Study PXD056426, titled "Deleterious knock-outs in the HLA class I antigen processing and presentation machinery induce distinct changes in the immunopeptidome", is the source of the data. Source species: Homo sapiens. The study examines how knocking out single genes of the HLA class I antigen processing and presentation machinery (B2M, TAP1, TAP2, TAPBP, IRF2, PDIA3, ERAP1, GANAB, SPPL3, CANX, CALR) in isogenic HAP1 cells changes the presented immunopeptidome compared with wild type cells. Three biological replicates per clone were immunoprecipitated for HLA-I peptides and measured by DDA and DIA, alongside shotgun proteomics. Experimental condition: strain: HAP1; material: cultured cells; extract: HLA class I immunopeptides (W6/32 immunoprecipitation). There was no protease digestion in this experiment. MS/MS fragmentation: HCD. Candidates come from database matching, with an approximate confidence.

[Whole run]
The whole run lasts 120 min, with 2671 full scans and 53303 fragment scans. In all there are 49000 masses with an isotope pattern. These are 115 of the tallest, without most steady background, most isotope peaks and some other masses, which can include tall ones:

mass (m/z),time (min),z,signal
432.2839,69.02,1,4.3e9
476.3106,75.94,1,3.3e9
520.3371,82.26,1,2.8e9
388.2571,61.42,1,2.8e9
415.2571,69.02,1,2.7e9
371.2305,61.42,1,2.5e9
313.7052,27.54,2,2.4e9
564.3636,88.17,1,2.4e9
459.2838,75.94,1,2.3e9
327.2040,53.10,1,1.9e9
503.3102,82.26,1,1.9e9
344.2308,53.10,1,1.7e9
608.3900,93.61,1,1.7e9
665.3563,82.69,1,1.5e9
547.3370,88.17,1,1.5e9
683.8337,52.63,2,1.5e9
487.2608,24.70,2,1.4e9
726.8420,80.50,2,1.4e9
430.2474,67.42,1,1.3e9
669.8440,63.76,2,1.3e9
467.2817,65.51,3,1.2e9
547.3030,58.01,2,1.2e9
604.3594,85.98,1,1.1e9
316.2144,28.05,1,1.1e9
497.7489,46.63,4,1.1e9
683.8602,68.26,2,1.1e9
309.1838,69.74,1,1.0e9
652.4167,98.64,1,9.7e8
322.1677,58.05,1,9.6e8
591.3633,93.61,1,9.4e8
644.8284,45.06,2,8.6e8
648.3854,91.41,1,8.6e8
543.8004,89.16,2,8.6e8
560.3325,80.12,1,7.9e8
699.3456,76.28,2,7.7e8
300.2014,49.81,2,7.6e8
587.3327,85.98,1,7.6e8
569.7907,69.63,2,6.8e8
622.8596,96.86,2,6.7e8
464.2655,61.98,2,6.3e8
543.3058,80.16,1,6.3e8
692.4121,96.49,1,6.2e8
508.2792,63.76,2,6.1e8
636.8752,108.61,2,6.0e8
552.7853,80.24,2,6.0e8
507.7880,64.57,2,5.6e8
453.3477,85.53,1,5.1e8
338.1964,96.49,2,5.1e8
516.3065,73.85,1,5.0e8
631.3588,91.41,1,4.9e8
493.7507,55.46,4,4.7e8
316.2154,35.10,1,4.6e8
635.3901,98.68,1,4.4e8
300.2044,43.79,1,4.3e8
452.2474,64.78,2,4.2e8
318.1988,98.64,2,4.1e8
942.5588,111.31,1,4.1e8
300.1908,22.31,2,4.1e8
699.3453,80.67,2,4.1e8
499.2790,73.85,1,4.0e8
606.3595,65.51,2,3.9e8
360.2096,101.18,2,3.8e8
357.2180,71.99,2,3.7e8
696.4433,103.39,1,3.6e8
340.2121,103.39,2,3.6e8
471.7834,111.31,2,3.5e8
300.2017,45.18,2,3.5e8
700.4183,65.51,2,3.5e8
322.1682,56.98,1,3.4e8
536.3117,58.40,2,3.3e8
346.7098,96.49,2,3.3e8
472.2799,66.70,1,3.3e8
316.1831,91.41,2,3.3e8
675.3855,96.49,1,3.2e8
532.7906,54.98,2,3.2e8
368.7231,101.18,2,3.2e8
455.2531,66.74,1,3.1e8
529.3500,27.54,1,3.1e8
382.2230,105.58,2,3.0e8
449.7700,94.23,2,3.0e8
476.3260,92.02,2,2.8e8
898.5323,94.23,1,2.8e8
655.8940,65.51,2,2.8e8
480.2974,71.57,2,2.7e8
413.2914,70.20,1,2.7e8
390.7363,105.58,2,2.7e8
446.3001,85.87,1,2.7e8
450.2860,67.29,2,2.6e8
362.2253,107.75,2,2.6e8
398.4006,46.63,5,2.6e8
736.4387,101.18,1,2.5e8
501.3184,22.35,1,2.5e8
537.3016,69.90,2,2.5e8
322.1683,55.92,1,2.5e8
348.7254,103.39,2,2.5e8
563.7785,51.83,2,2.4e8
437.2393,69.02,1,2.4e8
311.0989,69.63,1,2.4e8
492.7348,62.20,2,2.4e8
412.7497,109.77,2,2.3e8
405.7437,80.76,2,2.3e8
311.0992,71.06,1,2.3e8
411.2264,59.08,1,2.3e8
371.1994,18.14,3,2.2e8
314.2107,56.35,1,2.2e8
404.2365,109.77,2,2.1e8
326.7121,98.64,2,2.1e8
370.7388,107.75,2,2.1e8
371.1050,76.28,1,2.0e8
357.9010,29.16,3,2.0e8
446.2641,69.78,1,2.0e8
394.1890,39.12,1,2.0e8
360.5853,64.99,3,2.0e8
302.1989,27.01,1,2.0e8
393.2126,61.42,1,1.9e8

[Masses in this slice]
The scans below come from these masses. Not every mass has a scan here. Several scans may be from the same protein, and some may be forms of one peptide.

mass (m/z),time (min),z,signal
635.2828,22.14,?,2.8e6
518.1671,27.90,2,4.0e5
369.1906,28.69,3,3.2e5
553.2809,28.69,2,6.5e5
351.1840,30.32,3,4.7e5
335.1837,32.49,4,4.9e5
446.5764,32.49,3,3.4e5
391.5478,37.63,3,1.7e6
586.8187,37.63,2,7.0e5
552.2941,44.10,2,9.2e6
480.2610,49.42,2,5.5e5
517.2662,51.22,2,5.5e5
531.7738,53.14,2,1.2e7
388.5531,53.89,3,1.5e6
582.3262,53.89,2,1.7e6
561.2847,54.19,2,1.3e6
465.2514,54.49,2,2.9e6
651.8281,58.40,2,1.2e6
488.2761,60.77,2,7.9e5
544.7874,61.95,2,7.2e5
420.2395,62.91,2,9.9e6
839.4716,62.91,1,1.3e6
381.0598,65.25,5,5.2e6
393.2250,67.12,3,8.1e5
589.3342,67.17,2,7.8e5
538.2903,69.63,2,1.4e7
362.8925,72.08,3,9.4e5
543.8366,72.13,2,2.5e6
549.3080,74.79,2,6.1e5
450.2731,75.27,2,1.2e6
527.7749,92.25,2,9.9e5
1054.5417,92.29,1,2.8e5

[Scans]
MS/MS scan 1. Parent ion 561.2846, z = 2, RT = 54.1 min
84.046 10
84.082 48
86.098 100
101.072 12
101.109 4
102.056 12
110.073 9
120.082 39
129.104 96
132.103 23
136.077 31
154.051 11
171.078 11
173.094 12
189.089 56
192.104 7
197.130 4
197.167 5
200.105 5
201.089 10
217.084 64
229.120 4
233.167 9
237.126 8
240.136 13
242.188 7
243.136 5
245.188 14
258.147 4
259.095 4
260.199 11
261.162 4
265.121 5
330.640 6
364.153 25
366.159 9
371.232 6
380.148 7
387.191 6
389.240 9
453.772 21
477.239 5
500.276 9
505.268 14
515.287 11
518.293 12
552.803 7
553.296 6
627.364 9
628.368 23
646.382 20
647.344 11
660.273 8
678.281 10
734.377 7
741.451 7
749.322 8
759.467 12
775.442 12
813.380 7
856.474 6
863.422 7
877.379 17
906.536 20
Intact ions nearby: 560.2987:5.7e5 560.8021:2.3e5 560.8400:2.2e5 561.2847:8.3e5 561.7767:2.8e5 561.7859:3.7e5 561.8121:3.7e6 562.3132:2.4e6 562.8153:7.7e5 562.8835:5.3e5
Rank 1: KM[+15.9949]DEASAQLL
Confidence: 90%
Explained peaks:
132.103: y(1)
245.188: y(2)
678.281: b(6)
749.322: b(7)
877.379: b(8)
660.273: b(6)-H2O
330.640: b(6)-H2O(2+)
366.159: b(7)-H2O(2+)
813.380: b(8)-CH4SO
101.109: a(1)
84.046: imm(E-H2O)
84.082: imm(K-NH3)
86.098: imm(L/I)
101.072: imm(Q)
102.056: imm(E)
Likely co-fragmented peptide: SEFLKEEKL, 2+, precursor 561.81. Ions: b(2) 217.084, y(2) 260.199, b(3) 364.153, y(3) 389.240, b(4) 477.239, y(4) 518.293, y(5) 646.382, b(6) 734.377, y(6) 759.467, b(7) 863.422, y(7) 906.536

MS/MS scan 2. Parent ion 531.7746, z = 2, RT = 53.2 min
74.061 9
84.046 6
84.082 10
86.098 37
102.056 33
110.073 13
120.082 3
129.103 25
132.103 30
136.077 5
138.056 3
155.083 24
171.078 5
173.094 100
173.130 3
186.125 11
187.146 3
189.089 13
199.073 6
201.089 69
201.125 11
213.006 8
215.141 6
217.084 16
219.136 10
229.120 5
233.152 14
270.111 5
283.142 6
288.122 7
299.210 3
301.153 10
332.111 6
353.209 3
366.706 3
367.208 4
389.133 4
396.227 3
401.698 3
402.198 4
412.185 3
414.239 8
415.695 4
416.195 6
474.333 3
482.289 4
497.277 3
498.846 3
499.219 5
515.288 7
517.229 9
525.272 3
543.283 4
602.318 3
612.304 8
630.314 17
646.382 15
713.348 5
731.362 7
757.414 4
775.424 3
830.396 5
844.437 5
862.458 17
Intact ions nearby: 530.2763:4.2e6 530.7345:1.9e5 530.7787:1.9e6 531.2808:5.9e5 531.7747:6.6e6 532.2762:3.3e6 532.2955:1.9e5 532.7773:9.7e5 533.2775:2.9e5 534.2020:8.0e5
Rank 1: AESEDGKLTL
Confidence: 99%
Explained peaks:
132.103: y(1)
233.152: y(2)
474.333: y(4)
646.382: y(6)
775.424: y(7)
862.458: y(8)
201.089: b(2)
288.122: b(3)
830.396: b(8)
215.141: y(2)-H2O
757.414: y(7)-H2O
270.111: b(3)-H2O
173.094: a(2)
186.125: int GK
189.089: int ES-CO
199.073: int ES-H2O
217.084: int ES
299.210: int GKL
301.153: int DGK
332.111: int SED
389.133: int SEDG
414.239: int DGKL
74.061: imm(T)
84.046: imm(E-H2O)
84.082: imm(K-NH3)
86.098: imm(L/I)
102.056: imm(E)

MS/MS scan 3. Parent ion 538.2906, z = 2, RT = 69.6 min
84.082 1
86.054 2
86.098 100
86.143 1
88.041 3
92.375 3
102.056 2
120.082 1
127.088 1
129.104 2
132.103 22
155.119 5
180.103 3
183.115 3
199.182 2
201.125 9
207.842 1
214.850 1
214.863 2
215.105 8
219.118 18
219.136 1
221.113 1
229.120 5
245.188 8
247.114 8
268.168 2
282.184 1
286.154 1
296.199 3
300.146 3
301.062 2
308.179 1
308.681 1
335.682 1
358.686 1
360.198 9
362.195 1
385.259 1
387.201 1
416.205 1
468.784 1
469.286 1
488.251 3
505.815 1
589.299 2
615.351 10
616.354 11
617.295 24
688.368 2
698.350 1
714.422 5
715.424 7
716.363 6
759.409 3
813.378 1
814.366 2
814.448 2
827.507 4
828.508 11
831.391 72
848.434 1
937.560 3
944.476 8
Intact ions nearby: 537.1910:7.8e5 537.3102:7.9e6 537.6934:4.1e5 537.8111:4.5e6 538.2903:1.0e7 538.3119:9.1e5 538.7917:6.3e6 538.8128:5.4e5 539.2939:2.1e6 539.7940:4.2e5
Rank 1: RETTEVDLL
Confidence: 99%
Explained peaks:
132.103: y(1)
245.188: y(2)
286.154: b(2)
387.201: b(3)
488.251: b(4)
617.295: b(5)
716.363: b(6)
358.686: b(6)(2+)
831.391: b(7)
944.476: b(8)
300.146: b(5)-H2O(2+)
698.350: b(6)-H2O
813.378: b(7)-H2O
814.366: b(7)-NH3
589.299: a(5)
688.368: a(6)
201.125: int EV-CO
215.105: int VD
229.120: int EV
86.098: imm(L/I)
88.041: imm(D)
102.056: imm(E)

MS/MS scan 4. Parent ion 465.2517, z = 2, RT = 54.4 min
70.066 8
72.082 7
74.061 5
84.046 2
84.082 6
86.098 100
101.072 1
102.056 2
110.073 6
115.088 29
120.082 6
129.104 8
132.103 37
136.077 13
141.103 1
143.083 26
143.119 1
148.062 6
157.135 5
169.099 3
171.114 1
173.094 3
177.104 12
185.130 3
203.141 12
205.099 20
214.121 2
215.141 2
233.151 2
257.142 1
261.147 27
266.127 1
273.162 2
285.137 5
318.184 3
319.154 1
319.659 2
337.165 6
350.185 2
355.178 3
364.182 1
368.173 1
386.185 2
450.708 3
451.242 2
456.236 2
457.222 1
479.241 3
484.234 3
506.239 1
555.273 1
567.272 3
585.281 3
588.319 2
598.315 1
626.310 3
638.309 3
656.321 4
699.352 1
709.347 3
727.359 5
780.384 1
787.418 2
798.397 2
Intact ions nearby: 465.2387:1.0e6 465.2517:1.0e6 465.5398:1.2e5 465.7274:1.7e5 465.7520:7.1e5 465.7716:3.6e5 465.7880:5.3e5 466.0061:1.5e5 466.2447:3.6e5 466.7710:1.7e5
Rank 1: AAAQHFTAL
Confidence: 99%
Explained peaks:
132.103: y(1)
203.141: y(2)
588.319: y(5)
787.418: y(7)
143.083: b(2)
214.121: b(3)
479.241: b(5)
626.310: b(6)
727.359: b(7)
364.182: b(7)(2+)
798.397: b(8)
185.130: y(2)-H2O
699.352: y(6)-NH3
709.347: b(7)-H2O
355.178: b(7)-H2O(2+)
780.384: b(8)-H2O
115.088: a(2)
451.242: a(5)
598.315: a(6)
173.094: int TA
257.142: int HF-CO
266.127: int QH
285.137: int HF
337.165: int AQH
368.173: int HFT-H2O
386.185: int HFT
457.222: int HFTA
484.234: int AQHF
74.061: imm(T)
84.046: imm(Q-NH3)
86.098: imm(L/I)
101.072: imm(Q)
110.073: imm(H)
120.082: imm(F)

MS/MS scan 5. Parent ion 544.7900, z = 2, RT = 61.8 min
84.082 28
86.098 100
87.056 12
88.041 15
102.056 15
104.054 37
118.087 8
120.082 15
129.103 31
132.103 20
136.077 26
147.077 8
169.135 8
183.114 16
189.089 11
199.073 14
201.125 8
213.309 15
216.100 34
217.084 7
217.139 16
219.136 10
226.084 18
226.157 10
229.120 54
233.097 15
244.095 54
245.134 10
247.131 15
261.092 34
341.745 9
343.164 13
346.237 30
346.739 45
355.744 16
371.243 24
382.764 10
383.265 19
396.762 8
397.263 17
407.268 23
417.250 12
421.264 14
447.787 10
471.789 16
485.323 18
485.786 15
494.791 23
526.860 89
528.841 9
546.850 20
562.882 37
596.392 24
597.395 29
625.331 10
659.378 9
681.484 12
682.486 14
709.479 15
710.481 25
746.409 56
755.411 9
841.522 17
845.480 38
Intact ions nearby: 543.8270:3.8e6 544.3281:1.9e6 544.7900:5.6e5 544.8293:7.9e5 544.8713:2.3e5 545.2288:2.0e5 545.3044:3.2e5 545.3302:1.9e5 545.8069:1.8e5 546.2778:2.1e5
Rank 1: NEVSIEERL
Confidence: 99%
Explained peaks:
132.103: y(1)
417.250: y(3)
659.378: y(5)
746.409: y(6)
845.480: y(7)
244.095: b(2)
343.164: b(3)
226.084: b(2)-H2O
87.056: a(1)
216.100: a(2)
86.098: imm(L/I)
102.056: imm(E)

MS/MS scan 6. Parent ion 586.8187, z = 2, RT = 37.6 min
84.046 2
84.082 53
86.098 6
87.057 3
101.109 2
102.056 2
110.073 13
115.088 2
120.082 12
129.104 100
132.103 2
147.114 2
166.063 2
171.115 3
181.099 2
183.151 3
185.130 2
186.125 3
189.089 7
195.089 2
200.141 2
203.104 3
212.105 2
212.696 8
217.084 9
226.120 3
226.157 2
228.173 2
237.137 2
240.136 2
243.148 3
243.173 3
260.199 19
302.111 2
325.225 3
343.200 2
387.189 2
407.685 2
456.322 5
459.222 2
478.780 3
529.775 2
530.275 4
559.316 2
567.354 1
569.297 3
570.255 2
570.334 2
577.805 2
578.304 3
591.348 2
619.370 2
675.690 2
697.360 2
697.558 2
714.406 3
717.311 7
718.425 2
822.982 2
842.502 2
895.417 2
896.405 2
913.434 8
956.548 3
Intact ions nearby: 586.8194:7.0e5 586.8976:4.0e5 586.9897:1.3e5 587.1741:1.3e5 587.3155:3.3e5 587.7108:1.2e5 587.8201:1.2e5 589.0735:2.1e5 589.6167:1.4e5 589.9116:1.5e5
Rank 1: SENKEEPVKL
Confidence: 99%
Explained peaks:
132.103: y(1)
260.199: y(2)
456.322: y(4)
714.406: y(6)
842.502: y(7)
956.548: y(8)
478.780: y(8)(2+)
217.084: b(2)
459.222: b(4)
717.311: b(6)
407.685: b(7)(2+)
913.434: b(8)
243.173: y(2)-NH3
567.354: y(5)-H2O
570.255: b(5)-H2O
895.417: b(8)-H2O
896.405: b(8)-NH3
189.089: a(2)
578.304: prec-NH3(2+)
325.225: int PVK
387.189: int KEE
84.046: imm(E-H2O)
84.082: imm(K-NH3)
86.098: imm(L/I)
87.057: imm(N)
101.109: imm(K)
102.056: imm(E)

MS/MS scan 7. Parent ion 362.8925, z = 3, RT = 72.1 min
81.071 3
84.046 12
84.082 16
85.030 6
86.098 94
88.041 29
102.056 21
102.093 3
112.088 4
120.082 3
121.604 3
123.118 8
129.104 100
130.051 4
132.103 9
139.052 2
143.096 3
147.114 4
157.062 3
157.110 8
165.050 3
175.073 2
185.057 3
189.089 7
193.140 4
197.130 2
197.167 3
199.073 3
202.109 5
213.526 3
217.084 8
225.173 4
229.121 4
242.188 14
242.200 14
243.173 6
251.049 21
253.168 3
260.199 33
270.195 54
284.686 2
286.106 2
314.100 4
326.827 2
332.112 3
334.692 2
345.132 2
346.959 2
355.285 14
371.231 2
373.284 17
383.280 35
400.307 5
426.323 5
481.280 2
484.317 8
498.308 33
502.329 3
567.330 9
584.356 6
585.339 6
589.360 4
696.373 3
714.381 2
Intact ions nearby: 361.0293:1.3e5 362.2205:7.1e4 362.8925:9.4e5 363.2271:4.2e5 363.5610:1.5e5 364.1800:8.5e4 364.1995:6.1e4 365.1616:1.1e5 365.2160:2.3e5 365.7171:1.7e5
Rank 1: RLLDSEIKI
Confidence: 99%
Explained peaks:
132.103: y(1)
260.199: y(2)
373.284: y(3)
502.329: y(4)
589.360: y(5)
270.195: b(2)
383.280: b(3)
498.308: b(4)
585.339: b(5)
714.381: b(6)
242.188: y(2)-H2O
243.173: y(2)-NH3
484.317: y(4)-H2O
253.168: b(2)-NH3
481.280: b(4)-NH3
567.330: b(5)-H2O
696.373: b(6)-H2O
242.200: a(2)
355.285: a(3)
189.089: int SE-CO
199.073: int SE-H2O
217.084: int SE
229.121: int LD
314.100: int DSE-H2O
332.112: int DSE
371.231: int EIK
84.046: imm(E-H2O)
84.082: imm(K-NH3)
86.098: imm(L/I)
88.041: imm(D)
102.056: imm(E)
112.088: imm(R-NH3)

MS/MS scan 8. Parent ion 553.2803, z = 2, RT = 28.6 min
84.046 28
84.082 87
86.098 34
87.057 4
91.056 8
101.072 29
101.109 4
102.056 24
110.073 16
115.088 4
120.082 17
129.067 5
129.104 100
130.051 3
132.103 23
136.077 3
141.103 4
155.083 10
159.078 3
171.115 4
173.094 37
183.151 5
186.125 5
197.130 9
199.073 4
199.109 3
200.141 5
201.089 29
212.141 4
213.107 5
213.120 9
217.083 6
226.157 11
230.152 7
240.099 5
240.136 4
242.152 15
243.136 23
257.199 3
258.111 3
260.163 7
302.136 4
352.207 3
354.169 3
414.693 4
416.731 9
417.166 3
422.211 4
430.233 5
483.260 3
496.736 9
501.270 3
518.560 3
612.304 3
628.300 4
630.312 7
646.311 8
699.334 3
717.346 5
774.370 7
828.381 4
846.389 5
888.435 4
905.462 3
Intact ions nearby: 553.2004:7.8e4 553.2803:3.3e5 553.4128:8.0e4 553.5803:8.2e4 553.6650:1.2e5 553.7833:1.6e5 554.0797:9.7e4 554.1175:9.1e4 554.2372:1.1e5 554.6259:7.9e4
Rank 1: AETKAESEQL
Confidence: 99%
Explained peaks:
132.103: y(1)
260.163: y(2)
905.462: y(8)
201.089: b(2)
302.136: b(3)
430.233: b(4)
501.270: b(5)
630.312: b(6)
717.346: b(7)
846.389: b(8)
242.152: y(2)-H2O
243.136: y(2)-NH3
888.435: y(8)-NH3
483.260: b(5)-H2O
612.304: b(6)-H2O
699.334: b(7)-H2O
828.381: b(8)-H2O
414.693: b(8)-H2O(2+)
173.094: a(2)
417.166: int AESE
84.046: imm(E-H2O)
84.082: imm(K-NH3)
86.098: imm(L/I)
101.072: imm(Q)
101.109: imm(K)
102.056: imm(E)

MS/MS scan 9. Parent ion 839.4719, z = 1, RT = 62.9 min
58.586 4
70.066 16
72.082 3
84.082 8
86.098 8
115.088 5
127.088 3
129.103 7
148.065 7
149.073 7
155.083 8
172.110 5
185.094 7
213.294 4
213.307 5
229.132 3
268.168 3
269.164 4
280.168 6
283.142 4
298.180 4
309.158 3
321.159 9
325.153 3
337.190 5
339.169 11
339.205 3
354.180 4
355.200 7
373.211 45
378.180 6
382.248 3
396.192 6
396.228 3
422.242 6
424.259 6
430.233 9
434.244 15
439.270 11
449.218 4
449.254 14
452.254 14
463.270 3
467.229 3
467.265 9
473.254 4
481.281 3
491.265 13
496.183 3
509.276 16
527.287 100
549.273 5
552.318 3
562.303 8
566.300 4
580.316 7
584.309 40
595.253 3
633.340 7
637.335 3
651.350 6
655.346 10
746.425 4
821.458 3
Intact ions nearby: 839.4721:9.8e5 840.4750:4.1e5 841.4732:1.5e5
Rank 1: LAAGPGPSLG
Confidence: 99%
Explained peaks:
373.211: y(4)
430.233: y(5)
527.287: y(6)
584.309: y(7)
655.346: y(8)
467.265: b(6)
651.350: b(8)
355.200: y(4)-H2O
509.276: y(6)-H2O
566.300: y(7)-H2O
637.335: y(8)-H2O
449.254: b(6)-H2O
633.340: b(8)-H2O
746.425: b(9)-H2O
439.270: a(6)
821.458: prec-H2O
127.088: int GP-CO
155.083: int GP
185.094: int PS
280.168: int PSL-H2O
283.142: int AGPG
298.180: int PSL
309.158: int GPGP
339.169: int PGPS
452.254: int PGPSL
70.066: imm(P)
86.098: imm(L/I)

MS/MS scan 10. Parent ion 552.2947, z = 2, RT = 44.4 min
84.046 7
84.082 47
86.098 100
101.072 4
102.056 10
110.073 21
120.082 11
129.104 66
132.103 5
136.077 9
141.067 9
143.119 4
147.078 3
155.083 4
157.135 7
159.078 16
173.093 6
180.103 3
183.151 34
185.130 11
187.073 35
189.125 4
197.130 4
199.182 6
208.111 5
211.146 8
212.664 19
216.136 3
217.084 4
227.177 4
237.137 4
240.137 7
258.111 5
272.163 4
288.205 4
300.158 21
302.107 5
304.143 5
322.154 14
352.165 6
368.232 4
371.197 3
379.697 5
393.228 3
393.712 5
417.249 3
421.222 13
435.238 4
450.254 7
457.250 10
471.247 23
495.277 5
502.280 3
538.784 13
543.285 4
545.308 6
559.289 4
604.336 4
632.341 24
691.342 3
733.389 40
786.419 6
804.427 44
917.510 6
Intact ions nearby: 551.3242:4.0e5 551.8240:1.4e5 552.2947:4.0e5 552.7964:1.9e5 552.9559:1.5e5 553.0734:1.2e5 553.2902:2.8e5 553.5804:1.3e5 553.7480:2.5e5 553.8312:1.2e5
Rank 1: GEIATSQERL
Confidence: 99%
Explained peaks:
132.103: y(1)
288.205: y(2)
417.249: y(3)
545.308: y(4)
632.341: y(5)
733.389: y(6)
804.427: y(7)
917.510: y(8)
187.073: b(2)
300.158: b(3)
371.197: b(4)
786.419: y(7)-H2O
393.712: y(7)-H2O(2+)
450.254: y(8)-H2O(2+)
159.078: a(2)
272.163: a(3)
543.285: prec-H2O(2+)
155.083: int AT-H2O
157.135: int IA-CO
173.093: int AT
185.130: int IA
258.111: int QE
84.046: imm(E-H2O)
86.098: imm(L/I)
101.072: imm(Q)
102.056: imm(E)

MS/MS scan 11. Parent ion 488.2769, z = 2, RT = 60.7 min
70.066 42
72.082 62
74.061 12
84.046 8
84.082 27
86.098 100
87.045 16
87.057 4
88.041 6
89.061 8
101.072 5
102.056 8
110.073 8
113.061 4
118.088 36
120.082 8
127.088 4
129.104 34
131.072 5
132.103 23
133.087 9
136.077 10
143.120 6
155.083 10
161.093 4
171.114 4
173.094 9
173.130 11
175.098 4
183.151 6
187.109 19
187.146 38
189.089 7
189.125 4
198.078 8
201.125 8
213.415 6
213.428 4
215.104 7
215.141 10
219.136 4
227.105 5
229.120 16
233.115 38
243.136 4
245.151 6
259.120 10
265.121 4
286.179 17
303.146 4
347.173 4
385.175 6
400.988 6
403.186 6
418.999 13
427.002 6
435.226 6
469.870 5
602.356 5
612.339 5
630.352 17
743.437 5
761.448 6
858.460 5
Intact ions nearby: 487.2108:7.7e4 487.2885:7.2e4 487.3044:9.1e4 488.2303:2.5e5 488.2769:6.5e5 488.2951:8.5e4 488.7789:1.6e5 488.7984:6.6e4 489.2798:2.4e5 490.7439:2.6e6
Rank 1: KVSESVIDV
Confidence: 90%
Explained peaks:
118.088: y(1)
233.115: y(2)
630.352: b(6)
743.437: b(7)
858.460: b(8)
215.104: y(2)-H2O
612.339: b(6)-H2O
602.356: a(6)
403.186: int VSES
72.082: imm(V)
84.046: imm(E-H2O)
84.082: imm(K-NH3)
86.098: imm(L/I)
88.041: imm(D)
102.056: imm(E)

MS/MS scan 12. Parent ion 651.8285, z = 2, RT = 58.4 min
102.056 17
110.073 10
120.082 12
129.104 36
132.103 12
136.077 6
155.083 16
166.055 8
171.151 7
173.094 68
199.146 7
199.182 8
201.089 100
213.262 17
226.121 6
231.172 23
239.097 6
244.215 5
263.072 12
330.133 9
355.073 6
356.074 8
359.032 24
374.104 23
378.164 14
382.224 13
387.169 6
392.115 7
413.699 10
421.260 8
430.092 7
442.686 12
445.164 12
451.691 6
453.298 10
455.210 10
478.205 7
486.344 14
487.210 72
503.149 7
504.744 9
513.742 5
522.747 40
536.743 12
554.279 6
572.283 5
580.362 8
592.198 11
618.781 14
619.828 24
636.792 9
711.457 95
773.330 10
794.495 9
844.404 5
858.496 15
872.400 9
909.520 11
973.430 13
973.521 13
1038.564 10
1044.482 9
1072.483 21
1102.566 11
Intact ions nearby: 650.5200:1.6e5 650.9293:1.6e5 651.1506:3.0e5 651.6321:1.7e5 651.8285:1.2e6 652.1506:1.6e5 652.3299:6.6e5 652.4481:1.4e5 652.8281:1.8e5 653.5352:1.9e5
Rank 1: AEEDM[+15.9949]PQRVVL
Confidence: 99%
Explained peaks:
132.103: y(1)
231.172: y(2)
486.344: y(4)
711.457: y(6)
858.496: y(7)
973.521: y(8)
1102.566: y(9)
201.089: b(2)
330.133: b(3)
445.164: b(4)
592.198: b(5)
487.210: b(8)(2+)
1072.483: b(9)
536.743: b(9)(2+)
794.495: y(7)-CH4SO
909.520: y(8)-CH4SO
1038.564: y(9)-CH4SO
478.205: b(8)-H2O(2+)
173.094: a(2)
1044.482: a(9)
619.828: prec-CH4SO(2+)
171.151: int VV-CO
199.146: int VV
226.121: int PQ
263.072: int DM[+15.9949]
374.104: int EDM[+15.9949]-H2O
382.224: int PQR
392.115: int EDM[+15.9949]
580.362: int PQRVV
102.056: imm(E)

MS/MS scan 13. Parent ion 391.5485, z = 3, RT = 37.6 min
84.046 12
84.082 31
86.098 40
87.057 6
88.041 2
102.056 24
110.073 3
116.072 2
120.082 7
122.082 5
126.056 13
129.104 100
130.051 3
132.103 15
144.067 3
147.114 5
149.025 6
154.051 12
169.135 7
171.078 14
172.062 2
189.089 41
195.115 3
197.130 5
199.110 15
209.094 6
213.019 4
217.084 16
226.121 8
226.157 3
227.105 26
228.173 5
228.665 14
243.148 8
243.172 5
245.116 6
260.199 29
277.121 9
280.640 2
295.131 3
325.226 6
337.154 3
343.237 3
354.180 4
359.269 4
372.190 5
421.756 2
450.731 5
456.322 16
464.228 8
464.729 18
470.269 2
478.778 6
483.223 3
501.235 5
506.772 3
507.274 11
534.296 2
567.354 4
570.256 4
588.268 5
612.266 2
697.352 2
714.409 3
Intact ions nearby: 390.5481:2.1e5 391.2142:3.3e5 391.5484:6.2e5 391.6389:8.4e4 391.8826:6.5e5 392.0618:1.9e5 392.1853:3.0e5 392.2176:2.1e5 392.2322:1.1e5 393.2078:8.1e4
Same neutral mass as scan 6, at another charge and at about the same time. Shared peaks include scan 6's b(2), y(1), y(2), y(4), y(6) and y(8)(2+).
Rank 1: SENKEEPVKL
Confidence: 99%
Explained peaks:
132.103: y(1)
260.199: y(2)
359.269: y(3)
456.322: y(4)
228.665: y(4)(2+)
714.409: y(6)
421.756: y(7)(2+)
478.778: y(8)(2+)
217.084: b(2)
588.268: b(5)
243.172: y(2)-NH3
567.354: y(5)-H2O
470.269: y(8)-NH3(2+)
534.296: y(9)-H2O(2+)
570.256: b(5)-H2O
189.089: a(2)
325.226: int PVK
354.180: int ENK-H2O
372.190: int ENK
501.235: int ENKE
84.046: imm(E-H2O)
84.082: imm(K-NH3)
86.098: imm(L/I)
87.057: imm(N)
102.056: imm(E)

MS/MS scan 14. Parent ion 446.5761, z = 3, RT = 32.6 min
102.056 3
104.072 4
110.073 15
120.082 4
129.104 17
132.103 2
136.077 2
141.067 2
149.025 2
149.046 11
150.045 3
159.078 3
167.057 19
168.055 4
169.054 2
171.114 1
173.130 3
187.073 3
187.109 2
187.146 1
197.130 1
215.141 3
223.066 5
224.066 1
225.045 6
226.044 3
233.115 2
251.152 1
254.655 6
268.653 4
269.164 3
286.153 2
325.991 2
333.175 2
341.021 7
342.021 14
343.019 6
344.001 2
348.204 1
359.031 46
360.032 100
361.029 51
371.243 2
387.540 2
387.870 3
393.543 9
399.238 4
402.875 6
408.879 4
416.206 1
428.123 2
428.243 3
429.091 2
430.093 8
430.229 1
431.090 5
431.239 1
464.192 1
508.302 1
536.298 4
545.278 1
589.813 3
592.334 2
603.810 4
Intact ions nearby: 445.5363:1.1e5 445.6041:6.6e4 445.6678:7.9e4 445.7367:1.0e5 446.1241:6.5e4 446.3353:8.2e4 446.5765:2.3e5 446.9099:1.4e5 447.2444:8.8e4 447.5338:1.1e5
Rank 1: RELHEKFEHL
Confidence: 90%
Explained peaks:
132.103: y(1)
269.164: y(2)
545.278: y(4)
286.153: b(2)
399.238: b(3)
536.298: b(4)
268.653: b(4)(2+)
333.175: b(5)(2+)
603.810: b(9)(2+)
251.152: y(2)-H2O
371.243: a(3)
508.302: a(4)
102.056: imm(E)
110.073: imm(H)
120.082: imm(F)

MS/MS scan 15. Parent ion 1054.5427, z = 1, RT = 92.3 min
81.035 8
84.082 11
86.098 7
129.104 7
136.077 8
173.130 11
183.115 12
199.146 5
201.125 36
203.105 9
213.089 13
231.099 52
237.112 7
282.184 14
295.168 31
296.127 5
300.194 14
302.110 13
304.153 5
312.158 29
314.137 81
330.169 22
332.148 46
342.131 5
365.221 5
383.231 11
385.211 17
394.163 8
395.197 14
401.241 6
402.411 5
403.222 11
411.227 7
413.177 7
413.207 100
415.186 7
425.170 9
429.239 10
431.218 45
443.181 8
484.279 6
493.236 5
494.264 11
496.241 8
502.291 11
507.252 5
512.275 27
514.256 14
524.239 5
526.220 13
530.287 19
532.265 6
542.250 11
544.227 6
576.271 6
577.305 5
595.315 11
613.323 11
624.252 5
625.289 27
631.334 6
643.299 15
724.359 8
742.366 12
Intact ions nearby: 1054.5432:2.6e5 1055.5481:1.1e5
Rank 1: TETVVTEYL
Confidence: 99%
Explained peaks:
295.168: y(2)
231.099: b(2)
332.148: b(3)
431.218: b(4)
530.287: b(5)
631.334: b(6)
507.252: y(4)-H2O
413.207: b(4)-H2O
512.275: b(5)-H2O
613.323: b(6)-H2O
742.366: b(7)-H2O
203.105: a(2)
304.153: a(3)
403.222: a(4)
502.291: a(5)
282.184: int TVV-H2O
300.194: int TVV
312.158: int ETV-H2O
330.169: int ETV
394.163: int TEY
401.241: int TVVT
429.239: int ETVV
493.236: int VTEY
86.098: imm(L/I)
136.077: imm(Y)

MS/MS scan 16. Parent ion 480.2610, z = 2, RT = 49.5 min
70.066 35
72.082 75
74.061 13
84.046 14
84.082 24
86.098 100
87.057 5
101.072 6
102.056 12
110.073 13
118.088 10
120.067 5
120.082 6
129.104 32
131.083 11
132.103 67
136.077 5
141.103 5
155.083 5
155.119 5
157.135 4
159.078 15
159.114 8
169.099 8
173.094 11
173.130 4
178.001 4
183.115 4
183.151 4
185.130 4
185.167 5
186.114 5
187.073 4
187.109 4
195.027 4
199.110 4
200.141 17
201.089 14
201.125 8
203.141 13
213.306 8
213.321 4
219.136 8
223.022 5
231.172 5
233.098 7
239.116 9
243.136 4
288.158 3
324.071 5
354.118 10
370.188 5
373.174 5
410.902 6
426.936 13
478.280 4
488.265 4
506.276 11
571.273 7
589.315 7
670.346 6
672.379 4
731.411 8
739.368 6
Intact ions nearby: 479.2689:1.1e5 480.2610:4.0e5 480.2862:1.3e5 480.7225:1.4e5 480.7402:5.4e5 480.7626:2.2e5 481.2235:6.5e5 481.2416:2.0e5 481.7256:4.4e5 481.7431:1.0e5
Rank 1: KEDPTVSAL
Confidence: 99%
Explained peaks:
132.103: y(1)
203.141: y(2)
373.174: b(3)
571.273: b(5)
670.346: b(6)
185.130: y(2)-H2O
739.368: b(7)-H2O
370.188: b(7)-H2O(2+)
131.083: int SA-CO
159.078: int SA
159.114: int VS-CO
169.099: int VS-H2O
173.130: int TV-CO
183.115: int TV-H2O
187.109: int VS
199.110: int PT
201.125: int TV
288.158: int TVS
70.066: imm(P)
72.082: imm(V)
74.061: imm(T)
84.046: imm(E-H2O)
84.082: imm(K-NH3)
86.098: imm(L/I)
102.056: imm(E)

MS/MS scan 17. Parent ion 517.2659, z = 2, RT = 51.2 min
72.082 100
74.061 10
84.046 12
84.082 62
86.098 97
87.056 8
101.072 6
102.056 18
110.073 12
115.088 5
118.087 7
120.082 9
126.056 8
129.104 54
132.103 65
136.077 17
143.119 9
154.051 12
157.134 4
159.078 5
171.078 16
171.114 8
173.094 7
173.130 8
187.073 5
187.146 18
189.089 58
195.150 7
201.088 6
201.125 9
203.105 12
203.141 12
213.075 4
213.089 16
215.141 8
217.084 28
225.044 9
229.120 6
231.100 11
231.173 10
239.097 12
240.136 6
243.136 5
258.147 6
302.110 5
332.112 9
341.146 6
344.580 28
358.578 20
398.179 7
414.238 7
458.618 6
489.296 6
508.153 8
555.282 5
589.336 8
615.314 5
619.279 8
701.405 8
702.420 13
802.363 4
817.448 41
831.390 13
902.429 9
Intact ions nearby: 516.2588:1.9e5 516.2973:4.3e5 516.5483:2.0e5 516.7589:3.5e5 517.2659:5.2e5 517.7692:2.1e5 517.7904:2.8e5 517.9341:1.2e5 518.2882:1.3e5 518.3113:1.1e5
Rank 1: SEDIRTEAL
Confidence: 99%
Explained peaks:
132.103: y(1)
203.141: y(2)
589.336: y(5)
702.420: y(6)
817.448: y(7)
217.084: b(2)
332.112: b(3)
831.390: b(7)
902.429: b(8)
189.089: a(2)
74.061: imm(T)
84.046: imm(E-H2O)
86.098: imm(L/I)
102.056: imm(E)

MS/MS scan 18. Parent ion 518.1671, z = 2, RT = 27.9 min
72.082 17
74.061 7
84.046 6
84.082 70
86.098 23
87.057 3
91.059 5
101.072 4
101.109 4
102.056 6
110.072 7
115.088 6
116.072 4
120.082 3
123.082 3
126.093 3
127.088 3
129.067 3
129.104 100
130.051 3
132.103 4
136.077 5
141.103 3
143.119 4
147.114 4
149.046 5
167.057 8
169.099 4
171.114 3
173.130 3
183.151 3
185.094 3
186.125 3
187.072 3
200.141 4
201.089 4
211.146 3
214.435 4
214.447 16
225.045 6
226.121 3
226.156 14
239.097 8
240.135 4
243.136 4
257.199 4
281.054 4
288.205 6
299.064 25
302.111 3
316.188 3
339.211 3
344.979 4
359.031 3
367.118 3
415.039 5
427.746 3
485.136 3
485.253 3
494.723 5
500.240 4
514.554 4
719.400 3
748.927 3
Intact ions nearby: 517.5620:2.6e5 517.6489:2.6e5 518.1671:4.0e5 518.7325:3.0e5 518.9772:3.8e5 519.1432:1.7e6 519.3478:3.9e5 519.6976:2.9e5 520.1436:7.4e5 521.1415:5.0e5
Rank 1: unassigned

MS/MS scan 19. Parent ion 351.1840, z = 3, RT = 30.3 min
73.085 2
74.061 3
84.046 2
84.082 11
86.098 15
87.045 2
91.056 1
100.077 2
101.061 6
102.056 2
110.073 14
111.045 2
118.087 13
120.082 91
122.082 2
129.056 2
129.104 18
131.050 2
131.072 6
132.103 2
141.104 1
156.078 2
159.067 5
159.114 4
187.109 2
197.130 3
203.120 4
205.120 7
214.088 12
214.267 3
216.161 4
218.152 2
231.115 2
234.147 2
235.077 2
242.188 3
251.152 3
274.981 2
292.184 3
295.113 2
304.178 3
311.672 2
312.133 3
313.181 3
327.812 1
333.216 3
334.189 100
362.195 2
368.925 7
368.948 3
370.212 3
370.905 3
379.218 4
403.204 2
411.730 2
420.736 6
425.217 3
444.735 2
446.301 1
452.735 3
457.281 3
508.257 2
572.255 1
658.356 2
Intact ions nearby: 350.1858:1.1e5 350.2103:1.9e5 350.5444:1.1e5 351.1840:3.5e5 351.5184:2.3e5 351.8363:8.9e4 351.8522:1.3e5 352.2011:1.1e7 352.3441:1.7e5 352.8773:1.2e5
Rank 1: FM[+15.9949]SSHIKSV
Confidence: 99%
Explained peaks:
118.087: y(1)
205.120: y(2)
333.216: y(3)
446.301: y(4)
292.184: y(5)(2+)
379.218: y(7)(2+)
452.735: y(8)(2+)
295.113: b(2)
100.077: y(1)-H2O
187.109: y(2)-H2O
370.212: y(7)-H2O(2+)
420.736: y(8)-CH4SO(2+)
231.115: b(2)-CH4SO
312.133: int SSH
425.217: int SSHI
84.082: imm(K-NH3)
86.098: imm(L/I)
110.073: imm(H)
120.082: imm(F)

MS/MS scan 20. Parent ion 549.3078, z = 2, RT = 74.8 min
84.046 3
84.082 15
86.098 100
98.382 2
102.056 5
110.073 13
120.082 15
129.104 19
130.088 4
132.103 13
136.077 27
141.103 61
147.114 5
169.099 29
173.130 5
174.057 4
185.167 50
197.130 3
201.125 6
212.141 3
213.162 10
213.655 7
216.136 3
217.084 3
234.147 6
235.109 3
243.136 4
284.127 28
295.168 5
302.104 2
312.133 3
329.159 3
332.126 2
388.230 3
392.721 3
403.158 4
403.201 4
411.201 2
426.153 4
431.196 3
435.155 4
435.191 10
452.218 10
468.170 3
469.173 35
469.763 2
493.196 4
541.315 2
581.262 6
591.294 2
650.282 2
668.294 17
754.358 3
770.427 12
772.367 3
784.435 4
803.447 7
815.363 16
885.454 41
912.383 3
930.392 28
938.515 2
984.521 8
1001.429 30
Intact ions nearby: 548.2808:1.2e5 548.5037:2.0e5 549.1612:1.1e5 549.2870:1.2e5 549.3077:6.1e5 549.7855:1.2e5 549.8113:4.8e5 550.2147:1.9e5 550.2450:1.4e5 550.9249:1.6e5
Rank 1: IVDGRVYYI
Confidence: 99%
Explained peaks:
132.103: y(1)
295.168: y(2)
770.427: y(6)
885.454: y(7)
984.521: y(8)
213.162: b(2)
541.315: b(5)
803.447: b(7)
185.167: a(2)
329.159: int DGR
86.098: imm(L/I)
136.077: imm(Y)

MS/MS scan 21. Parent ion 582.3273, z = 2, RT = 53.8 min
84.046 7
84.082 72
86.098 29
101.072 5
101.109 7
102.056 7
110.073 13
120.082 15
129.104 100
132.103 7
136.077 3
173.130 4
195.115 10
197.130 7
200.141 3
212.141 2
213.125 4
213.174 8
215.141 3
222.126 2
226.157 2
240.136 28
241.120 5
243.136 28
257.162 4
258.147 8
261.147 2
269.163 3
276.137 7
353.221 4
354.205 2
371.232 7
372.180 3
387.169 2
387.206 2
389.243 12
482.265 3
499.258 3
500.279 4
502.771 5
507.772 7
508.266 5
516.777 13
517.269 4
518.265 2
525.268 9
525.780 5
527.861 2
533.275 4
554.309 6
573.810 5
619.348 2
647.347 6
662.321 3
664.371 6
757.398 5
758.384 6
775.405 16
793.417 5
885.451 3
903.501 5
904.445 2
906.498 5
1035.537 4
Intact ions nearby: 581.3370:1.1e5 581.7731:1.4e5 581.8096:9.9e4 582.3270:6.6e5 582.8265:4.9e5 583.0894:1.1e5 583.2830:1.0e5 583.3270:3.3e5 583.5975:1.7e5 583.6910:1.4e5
Rank 1: KEIEFQKEL
Confidence: 99%
Explained peaks:
132.103: y(1)
261.147: y(2)
389.243: y(3)
664.371: y(5)
793.417: y(6)
906.498: y(7)
1035.537: y(8)
258.147: b(2)
371.232: b(3)
500.279: b(4)
647.347: b(5)
775.405: b(6)
903.501: b(7)
516.777: b(8)(2+)
243.136: y(2)-H2O
240.136: b(2)-H2O
241.120: b(2)-NH3
353.221: b(3)-H2O
354.205: b(3)-NH3
482.265: b(4)-H2O
757.398: b(6)-H2O
758.384: b(6)-NH3
507.772: b(8)-H2O(2+)
508.266: b(8)-NH3(2+)
101.109: a(1)
619.348: a(5)
573.810: prec-NH3(2+)
257.162: int QK
276.137: int FQ
372.180: int EIE
518.265: int IEFQ
533.275: int EFQK
84.046: imm(E-H2O)
84.082: imm(K-NH3)
86.098: imm(L/I)
101.072: imm(Q)
102.056: imm(E)
120.082: imm(F)

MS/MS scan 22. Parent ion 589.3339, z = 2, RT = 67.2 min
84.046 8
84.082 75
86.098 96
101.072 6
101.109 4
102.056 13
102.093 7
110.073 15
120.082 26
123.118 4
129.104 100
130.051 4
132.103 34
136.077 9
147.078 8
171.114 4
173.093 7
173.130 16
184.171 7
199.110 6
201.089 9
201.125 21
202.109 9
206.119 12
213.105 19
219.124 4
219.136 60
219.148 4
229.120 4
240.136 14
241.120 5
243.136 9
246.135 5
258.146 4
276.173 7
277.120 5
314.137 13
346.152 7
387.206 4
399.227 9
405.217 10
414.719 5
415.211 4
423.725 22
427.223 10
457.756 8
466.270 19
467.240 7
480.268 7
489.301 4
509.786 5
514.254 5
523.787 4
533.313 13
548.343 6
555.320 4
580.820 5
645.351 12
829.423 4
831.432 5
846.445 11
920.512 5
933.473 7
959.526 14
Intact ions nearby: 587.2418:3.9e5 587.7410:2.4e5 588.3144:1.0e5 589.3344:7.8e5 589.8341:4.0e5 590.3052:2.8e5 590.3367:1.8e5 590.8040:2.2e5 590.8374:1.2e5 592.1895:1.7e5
Rank 1: KEFKPTDISL
Confidence: 99%
Explained peaks:
132.103: y(1)
219.136: y(2)
645.351: y(6)
920.512: y(8)
258.146: b(2)
405.217: b(3)
533.313: b(4)
846.445: b(7)
423.725: b(7)(2+)
959.526: b(8)
480.268: b(8)(2+)
523.787: b(9)(2+)
201.125: y(2)-H2O
240.136: b(2)-H2O
241.120: b(2)-NH3
387.206: b(3)-H2O
829.423: b(7)-NH3
414.719: b(7)-H2O(2+)
415.211: b(7)-NH3(2+)
101.109: a(1)
580.820: prec-NH3(2+)
171.114: int PT-CO
199.110: int PT
229.120: int DI
276.173: int FK
277.120: int EF
314.137: int PTD
427.223: int PTDI
514.254: int PTDIS
84.046: imm(E-H2O)
84.082: imm(K-NH3)
86.098: imm(L/I)
102.056: imm(E)
120.082: imm(F)

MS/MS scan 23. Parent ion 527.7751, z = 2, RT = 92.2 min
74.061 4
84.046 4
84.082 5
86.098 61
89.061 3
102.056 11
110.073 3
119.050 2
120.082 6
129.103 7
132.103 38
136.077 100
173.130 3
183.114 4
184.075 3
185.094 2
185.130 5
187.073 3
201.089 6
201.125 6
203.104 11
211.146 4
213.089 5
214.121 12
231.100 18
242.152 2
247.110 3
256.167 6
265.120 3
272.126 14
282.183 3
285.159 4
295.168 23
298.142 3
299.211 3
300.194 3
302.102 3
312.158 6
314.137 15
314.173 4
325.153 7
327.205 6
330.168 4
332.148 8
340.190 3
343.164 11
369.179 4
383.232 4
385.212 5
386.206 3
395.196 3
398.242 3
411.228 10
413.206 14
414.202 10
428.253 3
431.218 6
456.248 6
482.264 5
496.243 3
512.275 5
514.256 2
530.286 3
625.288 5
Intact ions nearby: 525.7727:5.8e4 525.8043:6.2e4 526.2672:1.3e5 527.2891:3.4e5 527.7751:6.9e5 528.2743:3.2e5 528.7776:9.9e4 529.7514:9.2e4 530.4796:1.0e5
Same neutral mass as scan 15, in a different charge state and at about the same time. The peaks in common include scan 15's b(2), b(3), b(4), b(5) and y(2).
Rank 1: TETVVTEYL
Confidence: 99%
Explained peaks:
132.103: y(1)
295.168: y(2)
231.100: b(2)
332.148: b(3)
431.218: b(4)
530.286: b(5)
213.089: b(2)-H2O
314.137: b(3)-H2O
413.206: b(4)-H2O
512.275: b(5)-H2O
74.061: a(1)
203.104: a(2)
173.130: int TV-CO
183.114: int TV-H2O
201.125: int TV
282.183: int TVV-H2O
300.194: int TVV
312.158: int ETV-H2O
330.168: int ETV
84.046: imm(E-H2O)
86.098: imm(L/I)
102.056: imm(E)
136.077: imm(Y)

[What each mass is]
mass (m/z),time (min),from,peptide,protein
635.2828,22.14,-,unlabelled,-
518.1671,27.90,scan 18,unlabelled,-
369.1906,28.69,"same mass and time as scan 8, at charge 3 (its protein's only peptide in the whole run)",AETKAESEQL,ROCK1 (rests on one peptide)
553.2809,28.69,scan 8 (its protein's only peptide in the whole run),AETKAESEQL,ROCK1 (rests on one peptide)
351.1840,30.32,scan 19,FM[+15.9949]SSHIKSV,ZBTB33
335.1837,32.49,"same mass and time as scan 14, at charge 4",RELHEKFEHL,SEPTIN8
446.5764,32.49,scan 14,RELHEKFEHL,SEPTIN8
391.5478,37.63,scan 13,SENKEEPVKL,WDR43
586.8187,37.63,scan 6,SENKEEPVKL,WDR43
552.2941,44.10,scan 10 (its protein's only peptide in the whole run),GEIATSQERL,ZNFX1 (rests on one peptide)
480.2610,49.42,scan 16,KEDPTVSAL,GSTO1
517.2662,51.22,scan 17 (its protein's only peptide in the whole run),SEDIRTEAL,SHROOM3 (rests on one peptide)
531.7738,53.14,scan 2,AESEDGKLTL,TAF1 (or a close relative)
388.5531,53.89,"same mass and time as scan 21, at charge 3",KEIEFQKEL,CENPE
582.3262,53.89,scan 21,KEIEFQKEL,CENPE
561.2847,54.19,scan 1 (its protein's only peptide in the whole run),KM[+15.9949]DEASAQLL,MANSC1 (rests on one peptide)
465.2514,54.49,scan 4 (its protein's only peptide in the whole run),AAAQHFTAL,SHROOM2 (rests on one peptide)
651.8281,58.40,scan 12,AEEDM[+15.9949]PQRVVL,MDC1
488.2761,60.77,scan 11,KVSESVIDV,TMF1
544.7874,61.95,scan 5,NEVSIEERL,WDR43
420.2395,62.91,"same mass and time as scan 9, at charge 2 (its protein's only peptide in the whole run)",LAAGPGPSLG,IGFBP4 (rests on one peptide)
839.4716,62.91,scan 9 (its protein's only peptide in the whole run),LAAGPGPSLG,IGFBP4 (rests on one peptide)
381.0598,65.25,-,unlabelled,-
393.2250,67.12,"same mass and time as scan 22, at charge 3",KEFKPTDISL,DOCK1
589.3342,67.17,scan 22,KEFKPTDISL,DOCK1
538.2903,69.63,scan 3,RETTEVDLL,ABCF2
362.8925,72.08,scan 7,RLLDSEIKI,PSMC3
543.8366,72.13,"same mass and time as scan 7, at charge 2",RLLDSEIKI,PSMC3
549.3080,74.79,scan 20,IVDGRVYYI,ZBTB33
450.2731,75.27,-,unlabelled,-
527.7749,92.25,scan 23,TETVVTEYL,EIF4G2
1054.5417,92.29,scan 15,TETVVTEYL,EIF4G2

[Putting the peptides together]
- Scans 5, 6 and 13: 2 peptides of WD repeat-containing protein 43 (WDR43, Q15061). These scans cover residues 278-287 and 434-442 of its 677 residues.
- Scans 19 and 20: 2 peptides of Transcriptional regulator Kaiso (ZBTB33, Q86T24). These scans cover residues 487-495 and 564-572 of its 672 residues.